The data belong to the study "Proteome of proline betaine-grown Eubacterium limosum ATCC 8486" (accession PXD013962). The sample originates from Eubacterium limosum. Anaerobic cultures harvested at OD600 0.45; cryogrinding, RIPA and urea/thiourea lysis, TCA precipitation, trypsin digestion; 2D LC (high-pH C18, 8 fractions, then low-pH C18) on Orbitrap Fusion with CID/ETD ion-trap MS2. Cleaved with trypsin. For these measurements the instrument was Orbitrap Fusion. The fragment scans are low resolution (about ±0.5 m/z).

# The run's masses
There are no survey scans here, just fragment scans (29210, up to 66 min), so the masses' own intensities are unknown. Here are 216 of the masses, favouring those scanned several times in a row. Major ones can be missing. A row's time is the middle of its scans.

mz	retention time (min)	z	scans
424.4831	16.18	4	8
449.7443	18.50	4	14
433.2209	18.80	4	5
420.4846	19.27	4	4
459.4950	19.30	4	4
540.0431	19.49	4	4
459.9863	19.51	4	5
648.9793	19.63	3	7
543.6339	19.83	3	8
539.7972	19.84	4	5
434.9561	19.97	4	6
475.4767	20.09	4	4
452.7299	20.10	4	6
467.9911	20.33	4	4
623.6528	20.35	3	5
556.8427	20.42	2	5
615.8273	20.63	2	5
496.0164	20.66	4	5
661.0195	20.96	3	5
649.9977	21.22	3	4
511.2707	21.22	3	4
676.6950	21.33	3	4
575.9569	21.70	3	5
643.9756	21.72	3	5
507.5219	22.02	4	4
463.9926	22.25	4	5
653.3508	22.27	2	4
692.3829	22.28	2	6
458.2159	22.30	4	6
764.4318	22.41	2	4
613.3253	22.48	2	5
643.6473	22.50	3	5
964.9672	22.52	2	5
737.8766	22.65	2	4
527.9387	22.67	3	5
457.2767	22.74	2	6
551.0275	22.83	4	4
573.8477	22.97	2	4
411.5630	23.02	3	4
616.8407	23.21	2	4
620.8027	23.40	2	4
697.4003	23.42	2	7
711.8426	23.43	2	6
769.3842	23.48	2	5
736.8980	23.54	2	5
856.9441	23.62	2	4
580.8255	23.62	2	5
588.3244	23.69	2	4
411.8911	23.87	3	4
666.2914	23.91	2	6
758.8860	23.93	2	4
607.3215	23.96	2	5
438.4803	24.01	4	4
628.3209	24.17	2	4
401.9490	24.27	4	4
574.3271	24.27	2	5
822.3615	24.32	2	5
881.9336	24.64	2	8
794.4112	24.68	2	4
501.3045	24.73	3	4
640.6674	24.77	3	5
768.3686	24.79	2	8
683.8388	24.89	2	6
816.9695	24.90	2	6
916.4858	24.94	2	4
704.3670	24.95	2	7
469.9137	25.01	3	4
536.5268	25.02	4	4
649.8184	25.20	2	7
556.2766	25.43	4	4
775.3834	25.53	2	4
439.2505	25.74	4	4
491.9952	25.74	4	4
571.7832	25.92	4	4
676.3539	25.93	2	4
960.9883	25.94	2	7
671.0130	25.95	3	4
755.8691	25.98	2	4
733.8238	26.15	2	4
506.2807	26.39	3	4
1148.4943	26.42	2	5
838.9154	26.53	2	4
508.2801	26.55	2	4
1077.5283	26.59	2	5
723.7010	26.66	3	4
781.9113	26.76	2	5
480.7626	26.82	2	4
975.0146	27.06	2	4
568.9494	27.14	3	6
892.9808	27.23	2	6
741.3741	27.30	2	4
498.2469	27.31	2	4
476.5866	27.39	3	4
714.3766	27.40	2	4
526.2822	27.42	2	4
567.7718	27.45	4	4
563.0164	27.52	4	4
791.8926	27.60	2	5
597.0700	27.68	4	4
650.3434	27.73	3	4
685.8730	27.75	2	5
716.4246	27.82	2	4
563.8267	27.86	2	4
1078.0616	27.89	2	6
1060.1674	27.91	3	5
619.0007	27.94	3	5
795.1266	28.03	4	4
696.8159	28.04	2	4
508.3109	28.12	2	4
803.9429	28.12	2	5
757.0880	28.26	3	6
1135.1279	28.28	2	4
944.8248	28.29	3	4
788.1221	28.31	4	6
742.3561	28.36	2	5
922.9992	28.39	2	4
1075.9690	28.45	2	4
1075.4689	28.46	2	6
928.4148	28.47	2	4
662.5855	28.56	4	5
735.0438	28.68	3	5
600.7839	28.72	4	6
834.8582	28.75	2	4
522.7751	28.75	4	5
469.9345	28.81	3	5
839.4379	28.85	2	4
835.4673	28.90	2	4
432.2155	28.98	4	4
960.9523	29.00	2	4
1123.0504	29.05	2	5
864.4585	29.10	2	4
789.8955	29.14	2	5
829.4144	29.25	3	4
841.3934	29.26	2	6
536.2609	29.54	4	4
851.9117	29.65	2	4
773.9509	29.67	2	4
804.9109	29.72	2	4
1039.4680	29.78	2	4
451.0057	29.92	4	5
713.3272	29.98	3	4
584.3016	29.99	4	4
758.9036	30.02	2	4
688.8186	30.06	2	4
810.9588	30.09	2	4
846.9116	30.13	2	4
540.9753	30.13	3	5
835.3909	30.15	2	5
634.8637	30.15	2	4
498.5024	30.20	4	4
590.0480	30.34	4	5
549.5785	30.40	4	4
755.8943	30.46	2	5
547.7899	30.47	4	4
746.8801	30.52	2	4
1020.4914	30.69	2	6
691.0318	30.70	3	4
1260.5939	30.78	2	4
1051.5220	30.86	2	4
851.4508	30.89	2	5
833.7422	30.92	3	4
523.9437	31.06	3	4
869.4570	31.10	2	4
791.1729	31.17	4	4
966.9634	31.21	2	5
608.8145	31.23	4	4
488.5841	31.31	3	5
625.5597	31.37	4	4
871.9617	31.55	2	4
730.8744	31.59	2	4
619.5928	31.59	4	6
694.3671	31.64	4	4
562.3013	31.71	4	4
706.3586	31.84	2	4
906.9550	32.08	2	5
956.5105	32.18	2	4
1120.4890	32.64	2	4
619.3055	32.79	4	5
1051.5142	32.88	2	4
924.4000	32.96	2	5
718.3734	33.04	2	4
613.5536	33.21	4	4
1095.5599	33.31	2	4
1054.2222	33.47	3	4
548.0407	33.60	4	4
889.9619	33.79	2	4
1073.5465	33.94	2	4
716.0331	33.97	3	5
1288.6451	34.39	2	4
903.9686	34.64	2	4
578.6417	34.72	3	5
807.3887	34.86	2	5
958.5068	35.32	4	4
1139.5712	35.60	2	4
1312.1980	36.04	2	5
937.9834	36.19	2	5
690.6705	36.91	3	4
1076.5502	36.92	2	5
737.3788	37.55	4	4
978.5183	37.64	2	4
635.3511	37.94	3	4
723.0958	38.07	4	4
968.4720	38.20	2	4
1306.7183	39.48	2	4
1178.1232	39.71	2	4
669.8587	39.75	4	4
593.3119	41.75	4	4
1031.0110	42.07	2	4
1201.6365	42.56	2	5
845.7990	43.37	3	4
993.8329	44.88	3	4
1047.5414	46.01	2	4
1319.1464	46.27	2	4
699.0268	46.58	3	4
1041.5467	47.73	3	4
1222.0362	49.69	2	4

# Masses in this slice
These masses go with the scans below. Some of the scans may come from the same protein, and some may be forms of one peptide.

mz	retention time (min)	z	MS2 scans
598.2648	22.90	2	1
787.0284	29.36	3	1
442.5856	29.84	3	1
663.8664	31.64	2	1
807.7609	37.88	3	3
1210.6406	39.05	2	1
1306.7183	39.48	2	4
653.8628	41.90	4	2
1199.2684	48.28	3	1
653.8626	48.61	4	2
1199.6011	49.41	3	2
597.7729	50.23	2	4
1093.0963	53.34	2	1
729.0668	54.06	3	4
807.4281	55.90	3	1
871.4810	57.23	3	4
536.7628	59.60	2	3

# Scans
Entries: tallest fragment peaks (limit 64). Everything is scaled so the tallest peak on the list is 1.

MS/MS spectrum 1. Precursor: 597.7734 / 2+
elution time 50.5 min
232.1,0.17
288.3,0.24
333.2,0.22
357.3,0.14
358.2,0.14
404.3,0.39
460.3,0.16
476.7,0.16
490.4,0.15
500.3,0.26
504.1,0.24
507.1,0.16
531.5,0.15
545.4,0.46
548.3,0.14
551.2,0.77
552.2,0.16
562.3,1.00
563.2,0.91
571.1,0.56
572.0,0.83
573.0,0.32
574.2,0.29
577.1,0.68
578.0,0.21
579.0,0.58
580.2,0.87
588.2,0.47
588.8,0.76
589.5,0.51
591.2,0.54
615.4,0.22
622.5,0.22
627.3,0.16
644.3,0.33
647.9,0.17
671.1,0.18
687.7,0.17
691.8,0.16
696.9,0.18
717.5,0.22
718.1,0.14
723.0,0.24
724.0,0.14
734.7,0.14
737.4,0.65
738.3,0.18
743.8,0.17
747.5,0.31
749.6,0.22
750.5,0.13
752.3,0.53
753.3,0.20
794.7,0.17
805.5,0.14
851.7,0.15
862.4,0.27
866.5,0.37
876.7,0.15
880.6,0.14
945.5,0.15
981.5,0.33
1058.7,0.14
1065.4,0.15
Likeliest peptide: VDNEDAFATGR
Assignment confidence: 0.99
Interpreted peaks:
ion	m/z
y2	232.1
y3	333.2
y4	404.3
y5	551.2
y6	622.5
y7	737.4
y8	866.5
y10^2	548.3
b6	644.3
b8	862.4
b6-NH3	627.3
b9-H2O	945.5
p-H2O^2	588.8
y5 13C	552.2
y7 13C	738.3

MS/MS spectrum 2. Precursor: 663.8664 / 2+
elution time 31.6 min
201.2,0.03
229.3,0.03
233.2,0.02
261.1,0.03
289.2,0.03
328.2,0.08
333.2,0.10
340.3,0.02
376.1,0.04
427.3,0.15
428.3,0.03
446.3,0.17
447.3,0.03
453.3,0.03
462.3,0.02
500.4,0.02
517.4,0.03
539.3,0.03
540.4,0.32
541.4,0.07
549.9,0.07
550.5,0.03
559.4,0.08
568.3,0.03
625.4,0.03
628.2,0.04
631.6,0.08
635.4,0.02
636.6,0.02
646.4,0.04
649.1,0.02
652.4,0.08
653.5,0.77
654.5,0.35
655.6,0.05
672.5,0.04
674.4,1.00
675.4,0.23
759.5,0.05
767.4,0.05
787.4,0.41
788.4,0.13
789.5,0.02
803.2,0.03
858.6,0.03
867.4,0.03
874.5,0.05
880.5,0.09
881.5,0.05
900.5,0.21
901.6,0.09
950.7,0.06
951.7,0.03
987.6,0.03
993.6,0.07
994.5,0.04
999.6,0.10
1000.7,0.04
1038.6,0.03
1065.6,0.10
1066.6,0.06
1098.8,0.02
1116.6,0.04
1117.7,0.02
Likeliest peptide: N[Deamidated]IVVLLPDTGER
Assignment confidence: 0.99
Interpreted peaks:
ion	m/z
y4	462.3
y6	674.4
y7	787.4
y8	900.5
y9	999.6
y9^2	500.4
y10^2	549.9
b2	229.3
b3	328.2
b4	427.3
b5	540.4
b6	653.5
b6-H2O	635.4
a2	201.2
a6	625.4
b4 13C	428.3
b5 13C	541.4
b6 13C	654.5
y6 13C	675.4
y7 13C	788.4
y8 13C	901.6
y9 13C	1000.7

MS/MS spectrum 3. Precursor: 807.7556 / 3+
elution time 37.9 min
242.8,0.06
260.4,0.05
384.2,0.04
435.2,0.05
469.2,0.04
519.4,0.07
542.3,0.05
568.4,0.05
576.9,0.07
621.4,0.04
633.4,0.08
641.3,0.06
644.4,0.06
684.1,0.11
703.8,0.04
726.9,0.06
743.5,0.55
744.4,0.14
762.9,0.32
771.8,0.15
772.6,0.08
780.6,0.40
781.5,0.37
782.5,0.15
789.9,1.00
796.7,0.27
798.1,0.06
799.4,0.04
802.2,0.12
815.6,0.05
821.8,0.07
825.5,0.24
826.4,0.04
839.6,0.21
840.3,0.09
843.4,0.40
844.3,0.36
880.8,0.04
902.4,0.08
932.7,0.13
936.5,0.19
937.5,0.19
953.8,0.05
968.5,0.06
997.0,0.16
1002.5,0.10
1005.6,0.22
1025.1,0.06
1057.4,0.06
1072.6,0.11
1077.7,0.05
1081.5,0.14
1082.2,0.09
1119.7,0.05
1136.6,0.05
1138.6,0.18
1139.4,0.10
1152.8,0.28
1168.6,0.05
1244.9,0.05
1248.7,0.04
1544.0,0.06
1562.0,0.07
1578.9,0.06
Likeliest peptide: IQGIGAGFVPDTLN[Deamidated]TGVYDEIIK
Assignment confidence: 0.98
Interpreted peaks:
ion	m/z
y2	260.4
y6	780.6
y8	936.5
y10	1152.8
y10^2	576.9
y11^2	633.4
y14	1578.9
y14^2	789.9
y15^2	839.6
y19^2	1005.6
b5	469.2
b9	843.4
b15^2	743.5
b16^2	771.8
b20^2	1025.1
y11-NH3	1248.7
y17-H2O^2	932.7
b9-H2O	825.5
b16-H2O^2	762.9
b21-H2O^2	1072.6
y12^2 or b14-H2O^2	684.1
y19-H2O^2 or y19-NH3^2	997.0
b21^2 or y21-H2O^2	1081.5
b22^2 or b12-H2O	1138.6

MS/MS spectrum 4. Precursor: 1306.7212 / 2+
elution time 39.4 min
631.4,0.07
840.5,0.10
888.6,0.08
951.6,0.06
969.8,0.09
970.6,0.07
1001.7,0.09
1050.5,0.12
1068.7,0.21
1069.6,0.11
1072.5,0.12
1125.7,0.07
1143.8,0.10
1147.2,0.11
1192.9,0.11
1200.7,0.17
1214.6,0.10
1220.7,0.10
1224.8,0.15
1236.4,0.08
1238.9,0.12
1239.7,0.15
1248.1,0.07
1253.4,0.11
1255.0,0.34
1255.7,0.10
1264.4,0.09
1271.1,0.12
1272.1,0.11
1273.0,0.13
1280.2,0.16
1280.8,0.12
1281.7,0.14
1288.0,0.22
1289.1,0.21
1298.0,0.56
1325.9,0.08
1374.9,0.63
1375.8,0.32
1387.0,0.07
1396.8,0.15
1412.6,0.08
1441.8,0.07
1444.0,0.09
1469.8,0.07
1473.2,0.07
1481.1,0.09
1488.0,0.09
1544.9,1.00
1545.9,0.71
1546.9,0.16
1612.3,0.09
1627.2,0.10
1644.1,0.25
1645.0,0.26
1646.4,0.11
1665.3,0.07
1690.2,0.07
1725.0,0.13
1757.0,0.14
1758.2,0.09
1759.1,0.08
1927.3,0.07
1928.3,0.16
Likeliest peptide: EVAKEEGLLVGISSGAALWAATQLAK
Assignment confidence: 0.99
Interpreted peaks:
ion	m/z
y6	631.4
y8	888.6
y9	1001.7
y10	1072.5
y11	1143.8
y12	1200.7
y13	1288.0
y14	1374.9
y15	1488.0
y16	1544.9
y17	1644.1
y18	1757.0
y20	1927.3
y24^2	1192.9
b9	969.8
b10	1068.7
b12	1238.9
b13	1325.9
b14	1412.6
b18	1725.0
b9-H2O	951.6
b10-H2O	1050.5
b12-H2O	1220.7
a15	1441.8
p-H2O^2	1298.0
b9 13C	970.6
b10 13C	1069.6
y13 13C	1289.1
y14 13C	1375.8
y16 13C	1545.9
y17 13C	1645.0
y18 13C	1758.2

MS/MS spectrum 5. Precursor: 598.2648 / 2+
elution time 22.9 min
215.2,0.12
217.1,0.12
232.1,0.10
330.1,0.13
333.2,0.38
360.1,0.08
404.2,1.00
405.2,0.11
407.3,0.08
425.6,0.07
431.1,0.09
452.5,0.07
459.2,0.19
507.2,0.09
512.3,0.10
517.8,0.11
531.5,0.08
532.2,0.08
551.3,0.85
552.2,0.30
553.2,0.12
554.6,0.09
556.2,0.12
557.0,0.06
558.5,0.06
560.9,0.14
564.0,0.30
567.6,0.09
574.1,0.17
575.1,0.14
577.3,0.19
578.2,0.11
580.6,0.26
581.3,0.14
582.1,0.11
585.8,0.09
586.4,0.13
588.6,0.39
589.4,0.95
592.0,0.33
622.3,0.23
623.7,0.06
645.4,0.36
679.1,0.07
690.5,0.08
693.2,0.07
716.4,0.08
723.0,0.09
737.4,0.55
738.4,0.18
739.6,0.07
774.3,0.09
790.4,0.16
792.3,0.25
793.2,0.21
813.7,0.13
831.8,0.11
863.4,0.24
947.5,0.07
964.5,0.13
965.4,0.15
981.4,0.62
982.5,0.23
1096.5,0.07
Relative to scan 1, this peptide measures about 0.98 Da heavier. Recurring here: scan 1's y2, y3, y4, y5, y6 and y7.
Likeliest peptide: VDN[Deamidated]EDAFATGR
Assignment confidence: 0.99
Interpreted peaks:
ion	m/z
y2	232.1
y3	333.2
y4	404.2
y5	551.3
y6	622.3
y7	737.4
y9	981.4
y10	1096.5
b3	330.1
b4	459.2
b5	574.1
b6	645.4
b7	792.3
b8	863.4
b9	964.5
b5-H2O	556.2
b7-H2O	774.3
b9-NH3	947.5
a4	431.1
b2 or y2-NH3	215.2
p-H2O^2	589.4
y4 13C	405.2
y5 13C	552.2
y7 13C	738.4
y9 13C	982.5

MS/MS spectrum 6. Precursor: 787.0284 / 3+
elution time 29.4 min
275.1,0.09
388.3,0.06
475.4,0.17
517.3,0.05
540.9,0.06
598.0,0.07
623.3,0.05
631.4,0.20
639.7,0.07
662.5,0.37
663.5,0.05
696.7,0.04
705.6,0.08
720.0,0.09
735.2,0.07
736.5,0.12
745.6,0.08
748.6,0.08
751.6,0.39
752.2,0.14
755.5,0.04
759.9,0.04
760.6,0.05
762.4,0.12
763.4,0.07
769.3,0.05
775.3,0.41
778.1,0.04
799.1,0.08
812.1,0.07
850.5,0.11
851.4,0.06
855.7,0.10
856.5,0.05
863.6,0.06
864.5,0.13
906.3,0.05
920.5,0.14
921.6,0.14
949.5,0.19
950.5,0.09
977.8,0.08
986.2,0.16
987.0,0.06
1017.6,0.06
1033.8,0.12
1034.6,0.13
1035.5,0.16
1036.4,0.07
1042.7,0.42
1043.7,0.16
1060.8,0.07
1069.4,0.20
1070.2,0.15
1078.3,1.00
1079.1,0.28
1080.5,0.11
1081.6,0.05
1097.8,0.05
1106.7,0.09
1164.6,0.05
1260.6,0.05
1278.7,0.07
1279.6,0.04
Likeliest peptide: HNLEEINVMNEDGTMNELAGK via the M+1 peak
Assignment confidence: 0.90
Interpreted peaks:
ion	m/z
y3	275.1
y4	388.3
y5	517.3
y6	631.4
y7	762.4
y8	863.6
y9	920.5
y10	1035.5
y11	1164.6
y12	1278.7
y13^2	705.6
y15^2	812.1
b5	623.3
b6	736.5
b7	850.5
b8	949.5
b8^2	475.4
b9	1080.5
b9^2	540.9
b10^2	598.0
b11^2	662.5
b12^2	720.0
b13^2	748.6
b14^2	799.1
b15^2	864.5
b16^2	921.6
b17^2	986.2
b18^2	1042.7
b19^2	1078.3
b20^2	1106.7
y12-H2O	1260.6
b15-H2O^2	855.7
y7 13C	763.4
b7 13C	851.4
b8 13C	950.5
y10 13C	1036.4
b9 13C	1081.6
y12 13C	1279.6

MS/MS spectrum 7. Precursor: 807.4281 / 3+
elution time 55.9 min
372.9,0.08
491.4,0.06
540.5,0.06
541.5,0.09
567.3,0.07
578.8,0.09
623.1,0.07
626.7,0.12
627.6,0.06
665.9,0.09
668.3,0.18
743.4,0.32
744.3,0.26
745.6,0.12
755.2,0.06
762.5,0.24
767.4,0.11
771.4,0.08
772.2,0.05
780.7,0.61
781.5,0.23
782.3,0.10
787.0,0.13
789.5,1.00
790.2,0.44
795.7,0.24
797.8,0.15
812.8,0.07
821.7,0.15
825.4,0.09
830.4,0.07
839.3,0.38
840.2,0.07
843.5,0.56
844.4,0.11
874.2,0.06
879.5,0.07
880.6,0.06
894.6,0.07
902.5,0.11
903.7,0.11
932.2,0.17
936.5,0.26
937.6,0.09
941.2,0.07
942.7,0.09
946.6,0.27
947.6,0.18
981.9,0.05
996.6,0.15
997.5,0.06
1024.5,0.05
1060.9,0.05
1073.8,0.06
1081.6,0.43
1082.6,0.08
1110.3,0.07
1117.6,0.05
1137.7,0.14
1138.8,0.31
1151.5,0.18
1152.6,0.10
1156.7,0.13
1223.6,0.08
Compared with scan 3, the neutral mass is about 0.98 Da lighter. Shared peaks include that scan's b9, b16^2, y8, y14^2 and y15^2.
Likeliest peptide: IQGIGAGFVPDTLNTGVYDEIIK
Assignment confidence: 0.90
Interpreted peaks:
ion	m/z
y7	879.5
y8	936.5
y10	1151.5
y14^2	789.5
y15^2	839.3
y17^2	941.2
b6	540.5
b9	843.5
b12	1156.7
b12^2	578.8
b16^2	771.4
b18^2	902.5
b20^2	1024.5
b22^2	1137.7
y17-H2O^2	932.2
b9-H2O	825.4
y6-H2O or b16-H2O^2	762.5
y6 or y14-H2O^2	780.7
b9 13C	844.4
y8 13C	937.6
y10 13C	1152.6

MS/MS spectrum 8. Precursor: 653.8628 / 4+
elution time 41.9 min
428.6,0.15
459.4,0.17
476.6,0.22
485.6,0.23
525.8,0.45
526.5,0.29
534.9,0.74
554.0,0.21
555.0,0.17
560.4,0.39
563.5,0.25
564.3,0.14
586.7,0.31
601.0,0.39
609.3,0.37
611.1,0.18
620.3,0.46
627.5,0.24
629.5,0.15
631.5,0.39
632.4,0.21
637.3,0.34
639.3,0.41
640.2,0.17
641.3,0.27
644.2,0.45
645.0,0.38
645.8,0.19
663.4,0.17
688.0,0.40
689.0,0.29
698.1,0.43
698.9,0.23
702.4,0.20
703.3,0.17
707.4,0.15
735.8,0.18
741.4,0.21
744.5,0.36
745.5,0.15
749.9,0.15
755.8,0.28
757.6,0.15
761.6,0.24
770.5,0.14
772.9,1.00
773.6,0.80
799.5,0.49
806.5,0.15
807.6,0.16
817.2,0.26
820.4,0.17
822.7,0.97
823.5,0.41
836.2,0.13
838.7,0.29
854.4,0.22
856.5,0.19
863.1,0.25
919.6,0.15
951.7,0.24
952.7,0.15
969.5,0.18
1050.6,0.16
Likeliest peptide: EVAKEEGLLVGISSGAALWAATQLAK
Assignment confidence: 0.99
Interpreted peaks:
ion	m/z
y4	459.4
y5	560.4
y6	631.5
y7	702.4
y12^2	601.0
y13^2	644.2
y14^2	688.0
y15^2	744.5
y16^2	772.9
y17^2	822.7
b8	856.5
b9	969.5
b10^2	534.9
b11^2	563.5
b13^2	663.4
b17^2	806.5
b18^2	863.1
b10-H2O	1050.6
y6 13C	632.4

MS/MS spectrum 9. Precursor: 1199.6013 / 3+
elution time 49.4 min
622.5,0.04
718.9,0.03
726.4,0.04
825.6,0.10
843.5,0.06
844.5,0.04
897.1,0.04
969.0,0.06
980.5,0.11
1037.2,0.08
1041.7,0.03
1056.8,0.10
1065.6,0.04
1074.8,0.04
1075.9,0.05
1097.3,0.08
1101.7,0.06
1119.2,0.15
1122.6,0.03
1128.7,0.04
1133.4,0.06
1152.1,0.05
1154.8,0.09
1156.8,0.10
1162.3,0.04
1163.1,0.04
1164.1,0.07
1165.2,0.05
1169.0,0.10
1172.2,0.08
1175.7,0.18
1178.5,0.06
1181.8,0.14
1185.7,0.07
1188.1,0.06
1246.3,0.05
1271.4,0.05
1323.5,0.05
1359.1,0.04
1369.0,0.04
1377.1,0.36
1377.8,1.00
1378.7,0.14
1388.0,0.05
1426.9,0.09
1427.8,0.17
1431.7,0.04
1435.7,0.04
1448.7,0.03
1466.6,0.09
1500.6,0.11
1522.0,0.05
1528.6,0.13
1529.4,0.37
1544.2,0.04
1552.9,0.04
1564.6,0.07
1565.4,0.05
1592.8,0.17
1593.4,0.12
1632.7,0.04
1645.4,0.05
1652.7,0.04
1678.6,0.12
Likeliest peptide: IQGIGAGFVPDTLNTGVYDEIIKVDNEDAFATGR via the M+1 peak
Assignment confidence: 0.90
Interpreted peaks:
ion	m/z
y9	980.5
y13	1435.7
y16^2	897.1
y19^2	1056.8
y21^2	1164.1
y23^2	1271.4
y25^2	1377.1
y26^2	1426.9
y27^2	1500.6
y28^2	1528.6
y30^2	1592.8
y32^3	1119.2
b9	843.5
b12	1156.8
b8-H2O	726.4
b9-H2O	825.6
b15-H2O	1466.6
b9 13C	844.5

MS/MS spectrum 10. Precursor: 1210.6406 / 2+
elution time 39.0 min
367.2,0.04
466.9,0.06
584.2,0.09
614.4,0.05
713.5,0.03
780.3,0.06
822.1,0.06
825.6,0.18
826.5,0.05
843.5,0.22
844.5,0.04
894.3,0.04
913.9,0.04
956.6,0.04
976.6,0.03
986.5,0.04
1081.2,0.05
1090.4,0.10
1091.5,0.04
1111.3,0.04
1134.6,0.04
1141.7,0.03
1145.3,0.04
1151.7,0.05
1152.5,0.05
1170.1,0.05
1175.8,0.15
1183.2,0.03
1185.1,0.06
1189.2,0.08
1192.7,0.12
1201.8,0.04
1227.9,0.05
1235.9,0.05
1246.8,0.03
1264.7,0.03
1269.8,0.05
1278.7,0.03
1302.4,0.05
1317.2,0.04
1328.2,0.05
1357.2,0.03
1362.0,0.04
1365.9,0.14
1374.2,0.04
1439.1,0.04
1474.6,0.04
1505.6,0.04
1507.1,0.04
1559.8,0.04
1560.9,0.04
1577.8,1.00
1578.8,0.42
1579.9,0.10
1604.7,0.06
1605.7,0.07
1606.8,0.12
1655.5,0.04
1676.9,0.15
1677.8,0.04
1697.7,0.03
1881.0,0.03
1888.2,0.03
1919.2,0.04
Likeliest peptide: IQGIGAGFVPDTLNTGVYDEIIK
Assignment confidence: 0.90
Interpreted peaks:
ion	m/z
y6	780.3
y10	1151.7
y11	1264.7
y12	1365.9
y14	1577.8
y15	1676.9
y17	1881.0
y18^2	976.6
y21^2	1090.4
b9	843.5
b13	1269.8
b19	1919.2
y10-NH3	1134.6
y11-H2O	1246.8
y14-H2O	1559.8
y14-NH3	1560.9
b9-H2O	825.6
p-H2O^2	1201.8
b9 13C	844.5
y14 13C	1578.8
y15 13C	1677.8

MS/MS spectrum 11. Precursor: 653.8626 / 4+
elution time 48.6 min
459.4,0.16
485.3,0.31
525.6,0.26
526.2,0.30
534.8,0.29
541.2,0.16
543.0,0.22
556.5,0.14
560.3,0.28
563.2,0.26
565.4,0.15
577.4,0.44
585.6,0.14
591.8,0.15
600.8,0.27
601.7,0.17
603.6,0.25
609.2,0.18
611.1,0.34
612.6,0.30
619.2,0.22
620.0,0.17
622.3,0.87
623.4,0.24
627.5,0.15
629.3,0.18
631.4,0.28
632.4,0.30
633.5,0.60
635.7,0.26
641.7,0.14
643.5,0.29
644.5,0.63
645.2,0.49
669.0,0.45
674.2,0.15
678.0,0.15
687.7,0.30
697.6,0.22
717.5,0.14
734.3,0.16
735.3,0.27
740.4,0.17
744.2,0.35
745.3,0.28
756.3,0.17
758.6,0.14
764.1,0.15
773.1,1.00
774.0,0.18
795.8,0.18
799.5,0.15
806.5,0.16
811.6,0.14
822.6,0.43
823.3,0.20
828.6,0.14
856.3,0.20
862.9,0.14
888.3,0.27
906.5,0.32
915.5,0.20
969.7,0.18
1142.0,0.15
The same precursor as scan 8, but 7 min later. The peaks in common include that scan's b18^2, y4, y5, y6, y13^2, y15^2, y16^2 and y17^2.
Likeliest peptide: EVAKEEGLLVGISSGAALWAATQLAK
Assignment confidence: 0.99
Interpreted peaks:
ion	m/z
y4	459.4
y5	560.3
y6	631.4
y8	888.3
y13^2	644.5
y15^2	744.2
y16^2	773.1
y17^2	822.6
b8	856.3
b9^2	485.3
b10^2	534.8
b17^2	806.5
b18^2	862.9

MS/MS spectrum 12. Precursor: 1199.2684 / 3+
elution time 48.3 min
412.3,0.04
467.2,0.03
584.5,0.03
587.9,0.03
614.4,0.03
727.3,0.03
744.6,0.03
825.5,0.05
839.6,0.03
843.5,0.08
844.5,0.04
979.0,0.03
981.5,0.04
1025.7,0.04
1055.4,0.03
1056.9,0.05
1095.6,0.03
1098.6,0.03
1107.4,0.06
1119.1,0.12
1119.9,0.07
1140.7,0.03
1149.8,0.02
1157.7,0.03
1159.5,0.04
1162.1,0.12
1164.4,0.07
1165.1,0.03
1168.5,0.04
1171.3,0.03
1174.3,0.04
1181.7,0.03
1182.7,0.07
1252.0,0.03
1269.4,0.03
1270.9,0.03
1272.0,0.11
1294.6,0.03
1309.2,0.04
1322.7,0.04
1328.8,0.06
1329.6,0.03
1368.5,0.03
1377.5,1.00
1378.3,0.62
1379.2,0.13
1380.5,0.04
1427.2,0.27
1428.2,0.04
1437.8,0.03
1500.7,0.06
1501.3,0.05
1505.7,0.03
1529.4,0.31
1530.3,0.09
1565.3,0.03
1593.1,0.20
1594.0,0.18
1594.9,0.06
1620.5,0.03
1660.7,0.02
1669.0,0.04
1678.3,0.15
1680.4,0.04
Relative to scan 3, the neutral mass is about 1174.54 Da heavier. Recurring here: that scan's b9. Shifted by that mass, divided by the ion's charge: scan 3's y14^2 to 1377.5 (y25^2 here), y19^2 to 1593.1 (y30^2 here).
Likeliest peptide: IQGIGAGFVPDTLNTGVYDEIIKVDNEDAFATGR
Assignment confidence: 0.90
Interpreted peaks:
ion	m/z
y10	1095.6
y12	1322.7
y15^2	839.6
y24^2	1328.8
y25^2	1377.5
y30^2	1593.1
y32^2	1678.3
y32^3	1119.1
b4	412.3
b8	744.6
b9	843.5
b8-NH3	727.3
b9-H2O	825.5
b9 13C	844.5

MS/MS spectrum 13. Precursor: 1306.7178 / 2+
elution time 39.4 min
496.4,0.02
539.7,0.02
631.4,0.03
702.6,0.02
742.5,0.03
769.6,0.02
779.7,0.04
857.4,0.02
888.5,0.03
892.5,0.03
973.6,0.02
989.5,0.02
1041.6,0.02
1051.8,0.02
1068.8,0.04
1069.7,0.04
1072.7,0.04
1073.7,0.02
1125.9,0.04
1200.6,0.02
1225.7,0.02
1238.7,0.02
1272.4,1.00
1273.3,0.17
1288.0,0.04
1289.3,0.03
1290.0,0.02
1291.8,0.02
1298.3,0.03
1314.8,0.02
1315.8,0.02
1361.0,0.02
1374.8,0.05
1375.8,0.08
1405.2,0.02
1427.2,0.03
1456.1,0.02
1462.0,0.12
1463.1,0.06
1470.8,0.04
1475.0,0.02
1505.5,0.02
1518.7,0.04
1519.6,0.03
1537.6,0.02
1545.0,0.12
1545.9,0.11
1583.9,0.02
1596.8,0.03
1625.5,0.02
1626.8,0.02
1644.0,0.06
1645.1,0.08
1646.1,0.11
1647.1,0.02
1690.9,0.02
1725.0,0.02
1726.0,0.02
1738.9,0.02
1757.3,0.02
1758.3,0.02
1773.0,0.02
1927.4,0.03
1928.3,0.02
The same precursor as scan 4 and at about the same time. The peaks in common include scan 4's y6, y8, y10, y13, y14, y16, y17 and y20.
Likeliest peptide: EVAKEEGLLVGISSGAALWAATQLAK
Assignment confidence: 0.90
Interpreted peaks:
ion	m/z
y6	631.4
y7	702.6
y8	888.5
y10	1072.7
y13	1288.0
y14	1374.8
y16	1545.0
y17	1644.0
y20	1927.4
b10	1068.8
b12	1238.7
b18	1725.0
y15-NH3	1470.8
b10-NH3	1051.8
a17	1583.9
y10 13C	1073.7
y16 13C	1545.9
b18 13C	1726.0
y20 13C	1928.3

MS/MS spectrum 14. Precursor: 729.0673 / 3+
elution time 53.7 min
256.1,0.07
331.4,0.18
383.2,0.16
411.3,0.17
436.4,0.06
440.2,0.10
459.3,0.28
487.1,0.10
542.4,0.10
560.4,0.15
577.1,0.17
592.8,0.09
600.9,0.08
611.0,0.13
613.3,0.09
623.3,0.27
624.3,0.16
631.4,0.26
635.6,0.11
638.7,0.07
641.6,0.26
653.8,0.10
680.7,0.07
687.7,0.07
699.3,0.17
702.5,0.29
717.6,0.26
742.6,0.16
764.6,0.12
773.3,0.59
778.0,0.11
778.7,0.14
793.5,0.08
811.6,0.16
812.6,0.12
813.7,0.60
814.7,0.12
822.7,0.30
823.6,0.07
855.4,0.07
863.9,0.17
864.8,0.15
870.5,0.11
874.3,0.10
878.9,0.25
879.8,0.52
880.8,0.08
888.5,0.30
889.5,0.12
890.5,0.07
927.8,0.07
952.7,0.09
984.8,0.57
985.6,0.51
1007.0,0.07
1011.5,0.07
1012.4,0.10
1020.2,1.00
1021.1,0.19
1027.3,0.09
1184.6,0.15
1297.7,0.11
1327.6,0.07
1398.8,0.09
Compared with scan 13, this peptide measures about 427.24 Da lighter. The peaks in common include that scan's y6, y7 and y8. Shifted by that mass: scan 13's b10 to 641.6 (b6 here), b12 to 811.6 (b8 here), b18 to 1297.7 (b14 here).
Likeliest peptide: EEGLLVGISSGAALWAATQLAK
Assignment confidence: 0.99
Interpreted peaks:
ion	m/z
y3	331.4
y4	459.3
y5	560.4
y6	631.4
y7	702.5
y8	888.5
y12^2	600.9
y14^2	687.7
y16^2	773.3
y17^2	822.7
y18^2	878.9
b6	641.6
b8	811.6
b13	1184.6
b13^2	592.8
b14	1297.7
b15^2	742.6
b16^2	778.0
b17^2	813.7
b18^2	863.9
b20^2	984.8
b21^2	1020.2
y13-H2O^2	635.6
b4-H2O	411.3
b6-H2O	623.3
b8-H2O	793.5
b5 or y5-H2O	542.4
y8 13C	889.5

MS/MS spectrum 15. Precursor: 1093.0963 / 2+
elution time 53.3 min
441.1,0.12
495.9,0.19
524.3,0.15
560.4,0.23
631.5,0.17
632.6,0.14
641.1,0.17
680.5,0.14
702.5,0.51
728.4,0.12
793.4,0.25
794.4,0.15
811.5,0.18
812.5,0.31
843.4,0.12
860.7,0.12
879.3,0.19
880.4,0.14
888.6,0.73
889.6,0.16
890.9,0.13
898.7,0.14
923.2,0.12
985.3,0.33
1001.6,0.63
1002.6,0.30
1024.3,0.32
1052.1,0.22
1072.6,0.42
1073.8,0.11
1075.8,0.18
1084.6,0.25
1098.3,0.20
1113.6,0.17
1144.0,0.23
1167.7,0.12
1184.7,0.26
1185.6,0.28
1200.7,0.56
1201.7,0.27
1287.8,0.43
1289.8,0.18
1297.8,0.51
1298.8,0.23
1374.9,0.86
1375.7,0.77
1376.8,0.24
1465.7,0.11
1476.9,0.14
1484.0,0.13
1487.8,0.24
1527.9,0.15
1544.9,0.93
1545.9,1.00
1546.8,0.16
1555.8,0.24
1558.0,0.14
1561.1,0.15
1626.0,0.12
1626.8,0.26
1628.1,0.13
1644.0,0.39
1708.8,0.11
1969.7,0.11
The same neutral mass as scan 14, at another charge and at about the same time. Shared peaks include that scan's b8, b13, b14, y5, y6, y7, y8 and y18^2.
Likeliest peptide: EEGLLVGISSGAALWAATQLAK
Assignment confidence: 0.99
Interpreted peaks:
ion	m/z
y5	560.4
y6	631.5
y7	702.5
y8	888.6
y9	1001.6
y10	1072.6
y12	1200.7
y13	1287.8
y14	1374.9
y15	1487.8
y16	1544.9
y17	1644.0
y18^2	879.3
b8	811.5
b9	898.7
b12	1113.6
b13	1184.7
b14	1297.8
y16-NH3	1527.9
b5-H2O	524.3
b7-H2O	680.5
b8-H2O	793.4
b15-H2O	1465.7
b17 or y17-H2O	1626.0
b8-H2O 13C	794.4
y8 13C	889.6
y9 13C	1002.6
y12 13C	1201.7
b14 13C	1298.8
y14 13C	1375.7
y16 13C	1545.9

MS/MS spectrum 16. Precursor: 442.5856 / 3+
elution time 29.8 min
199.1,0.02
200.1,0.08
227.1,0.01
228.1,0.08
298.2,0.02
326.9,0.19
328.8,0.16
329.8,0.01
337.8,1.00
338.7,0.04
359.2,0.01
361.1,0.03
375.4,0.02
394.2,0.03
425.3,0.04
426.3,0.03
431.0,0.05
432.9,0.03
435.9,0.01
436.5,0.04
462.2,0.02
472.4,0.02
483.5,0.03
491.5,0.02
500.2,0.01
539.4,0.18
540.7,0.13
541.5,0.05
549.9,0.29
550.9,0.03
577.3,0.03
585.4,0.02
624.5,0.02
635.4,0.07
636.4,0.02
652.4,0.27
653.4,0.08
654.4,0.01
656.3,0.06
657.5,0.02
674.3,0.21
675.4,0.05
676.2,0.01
Likeliest peptide: NIVVLLPDTGER
Assignment confidence: 0.99
Interpreted peaks:
ion	m/z
y3	361.1
y5	577.3
y6	674.3
y6^2	337.8
y7^2	394.2
y10^2	549.9
b2	228.1
b5	539.4
b6	652.4
b6^2	326.9
b7^2	375.4
b8^2	432.9
b9^2	483.5
y6-H2O	656.3
y6-H2O^2	328.8
b6-NH3	635.4
a2	200.1
b6-NH3 13C	636.4
b6 13C	653.4
y6-H2O 13C	657.5
y6 13C	675.4

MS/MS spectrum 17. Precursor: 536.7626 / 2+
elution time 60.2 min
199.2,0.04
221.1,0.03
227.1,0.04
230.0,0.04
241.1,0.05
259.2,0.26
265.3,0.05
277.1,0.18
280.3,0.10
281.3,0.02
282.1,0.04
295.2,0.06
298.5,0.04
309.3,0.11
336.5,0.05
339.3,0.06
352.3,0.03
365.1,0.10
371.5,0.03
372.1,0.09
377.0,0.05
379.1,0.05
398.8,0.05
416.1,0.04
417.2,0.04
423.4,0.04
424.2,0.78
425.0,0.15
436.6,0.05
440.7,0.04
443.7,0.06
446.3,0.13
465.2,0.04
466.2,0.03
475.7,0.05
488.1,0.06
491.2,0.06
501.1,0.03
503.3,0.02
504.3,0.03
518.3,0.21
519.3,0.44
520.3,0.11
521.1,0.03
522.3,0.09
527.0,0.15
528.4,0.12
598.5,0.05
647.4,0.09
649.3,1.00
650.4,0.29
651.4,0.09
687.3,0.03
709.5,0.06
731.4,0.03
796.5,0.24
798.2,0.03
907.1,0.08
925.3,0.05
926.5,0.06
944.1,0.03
Likeliest peptide: YLSTALFEE
Assignment confidence: 0.99
Interpreted peaks:
ion	m/z
y3	424.2
y6	709.5
b4	465.2
b6	649.3
b8	925.3
b2-H2O	259.2
b5-H2O	518.3
y2 or b2	277.1
b7 or y7	796.5
y3 13C	425.0
b6 13C	650.4

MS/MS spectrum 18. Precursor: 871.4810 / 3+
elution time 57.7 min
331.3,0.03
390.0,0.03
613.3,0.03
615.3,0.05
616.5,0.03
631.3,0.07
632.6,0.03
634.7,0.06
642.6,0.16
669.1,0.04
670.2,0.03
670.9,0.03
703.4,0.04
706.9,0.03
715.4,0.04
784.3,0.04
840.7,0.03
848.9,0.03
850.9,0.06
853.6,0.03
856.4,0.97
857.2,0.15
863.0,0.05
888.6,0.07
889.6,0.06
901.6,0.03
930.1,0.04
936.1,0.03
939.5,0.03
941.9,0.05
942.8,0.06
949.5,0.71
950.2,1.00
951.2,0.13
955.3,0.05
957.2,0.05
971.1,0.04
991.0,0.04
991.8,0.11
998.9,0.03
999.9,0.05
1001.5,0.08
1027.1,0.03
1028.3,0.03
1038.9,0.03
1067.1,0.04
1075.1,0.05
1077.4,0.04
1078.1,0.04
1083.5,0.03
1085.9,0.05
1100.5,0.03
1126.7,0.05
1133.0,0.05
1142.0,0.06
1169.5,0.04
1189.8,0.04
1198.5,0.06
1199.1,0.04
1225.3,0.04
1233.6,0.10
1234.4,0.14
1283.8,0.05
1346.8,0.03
Same neutral mass as scan 11, in a different charge state, but 9 min later. Recurring here: scan 11's b8, b18^2, y6 and y8.
Likeliest peptide: EVAKEEGLLVGISSGAALWAATQLAK
Assignment confidence: 0.90
Interpreted peaks:
ion	m/z
y3	331.3
y6	631.3
y8	888.6
y9	1001.5
b8	856.4
b14^2	706.9
b18^2	863.0
b20^2	991.8
b21^2	1027.1
y6-H2O	613.3
b8 13C	857.2

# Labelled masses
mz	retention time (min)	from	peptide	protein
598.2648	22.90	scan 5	VDN[Deamidated]EDAFATGR	Cysteine synthase (A0AAC9QTX2)
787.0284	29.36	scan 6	HNLEEINVMNEDGTMNELAGK via the M+1 peak	valS
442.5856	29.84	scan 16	NIVVLLPDTGER	Cysteine synthase (A0AAC9QTX2)
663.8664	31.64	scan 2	N[Deamidated]IVVLLPDTGER	Cysteine synthase (A0AAC9QTX2)
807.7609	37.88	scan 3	IQGIGAGFVPDTLN[Deamidated]TGVYDEIIK	Cysteine synthase (A0AAC9QTX2)
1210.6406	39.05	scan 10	IQGIGAGFVPDTLNTGVYDEIIK	Cysteine synthase (A0AAC9QTX2)
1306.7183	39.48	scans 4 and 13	EVAKEEGLLVGISSGAALWAATQLAK	Cysteine synthase (A0AAC9QTX2)
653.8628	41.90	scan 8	EVAKEEGLLVGISSGAALWAATQLAK	Cysteine synthase (A0AAC9QTX2)
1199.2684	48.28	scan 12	IQGIGAGFVPDTLNTGVYDEIIKVDNEDAFATGR	Cysteine synthase (A0AAC9QTX2)
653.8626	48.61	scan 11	EVAKEEGLLVGISSGAALWAATQLAK	Cysteine synthase (A0AAC9QTX2)
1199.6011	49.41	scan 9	IQGIGAGFVPDTLNTGVYDEIIKVDNEDAFATGR via the M+1 peak	Cysteine synthase (A0AAC9QTX2)
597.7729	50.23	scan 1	VDNEDAFATGR	Cysteine synthase (A0AAC9QTX2)
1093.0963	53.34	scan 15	EEGLLVGISSGAALWAATQLAK	Cysteine synthase (A0AAC9QTX2)
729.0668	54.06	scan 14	EEGLLVGISSGAALWAATQLAK	Cysteine synthase (A0AAC9QTX2)
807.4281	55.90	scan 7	IQGIGAGFVPDTLNTGVYDEIIK	Cysteine synthase (A0AAC9QTX2)
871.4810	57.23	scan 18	EVAKEEGLLVGISSGAALWAATQLAK	Cysteine synthase (A0AAC9QTX2)
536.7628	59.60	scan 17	YLSTALFEE	Cysteine synthase (A0AAC9QTX2)

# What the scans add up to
- Scans 1, 2, 3, 4, 5, 7, 8, 9, 10, 11, 12, 13, 14, 15, 16, 17 and 18: 7 peptides of Cysteine synthase (B2M23_08270, A0AAC9QTX2). These scans cover residues 223-282 and 290-310 of its 310 residues.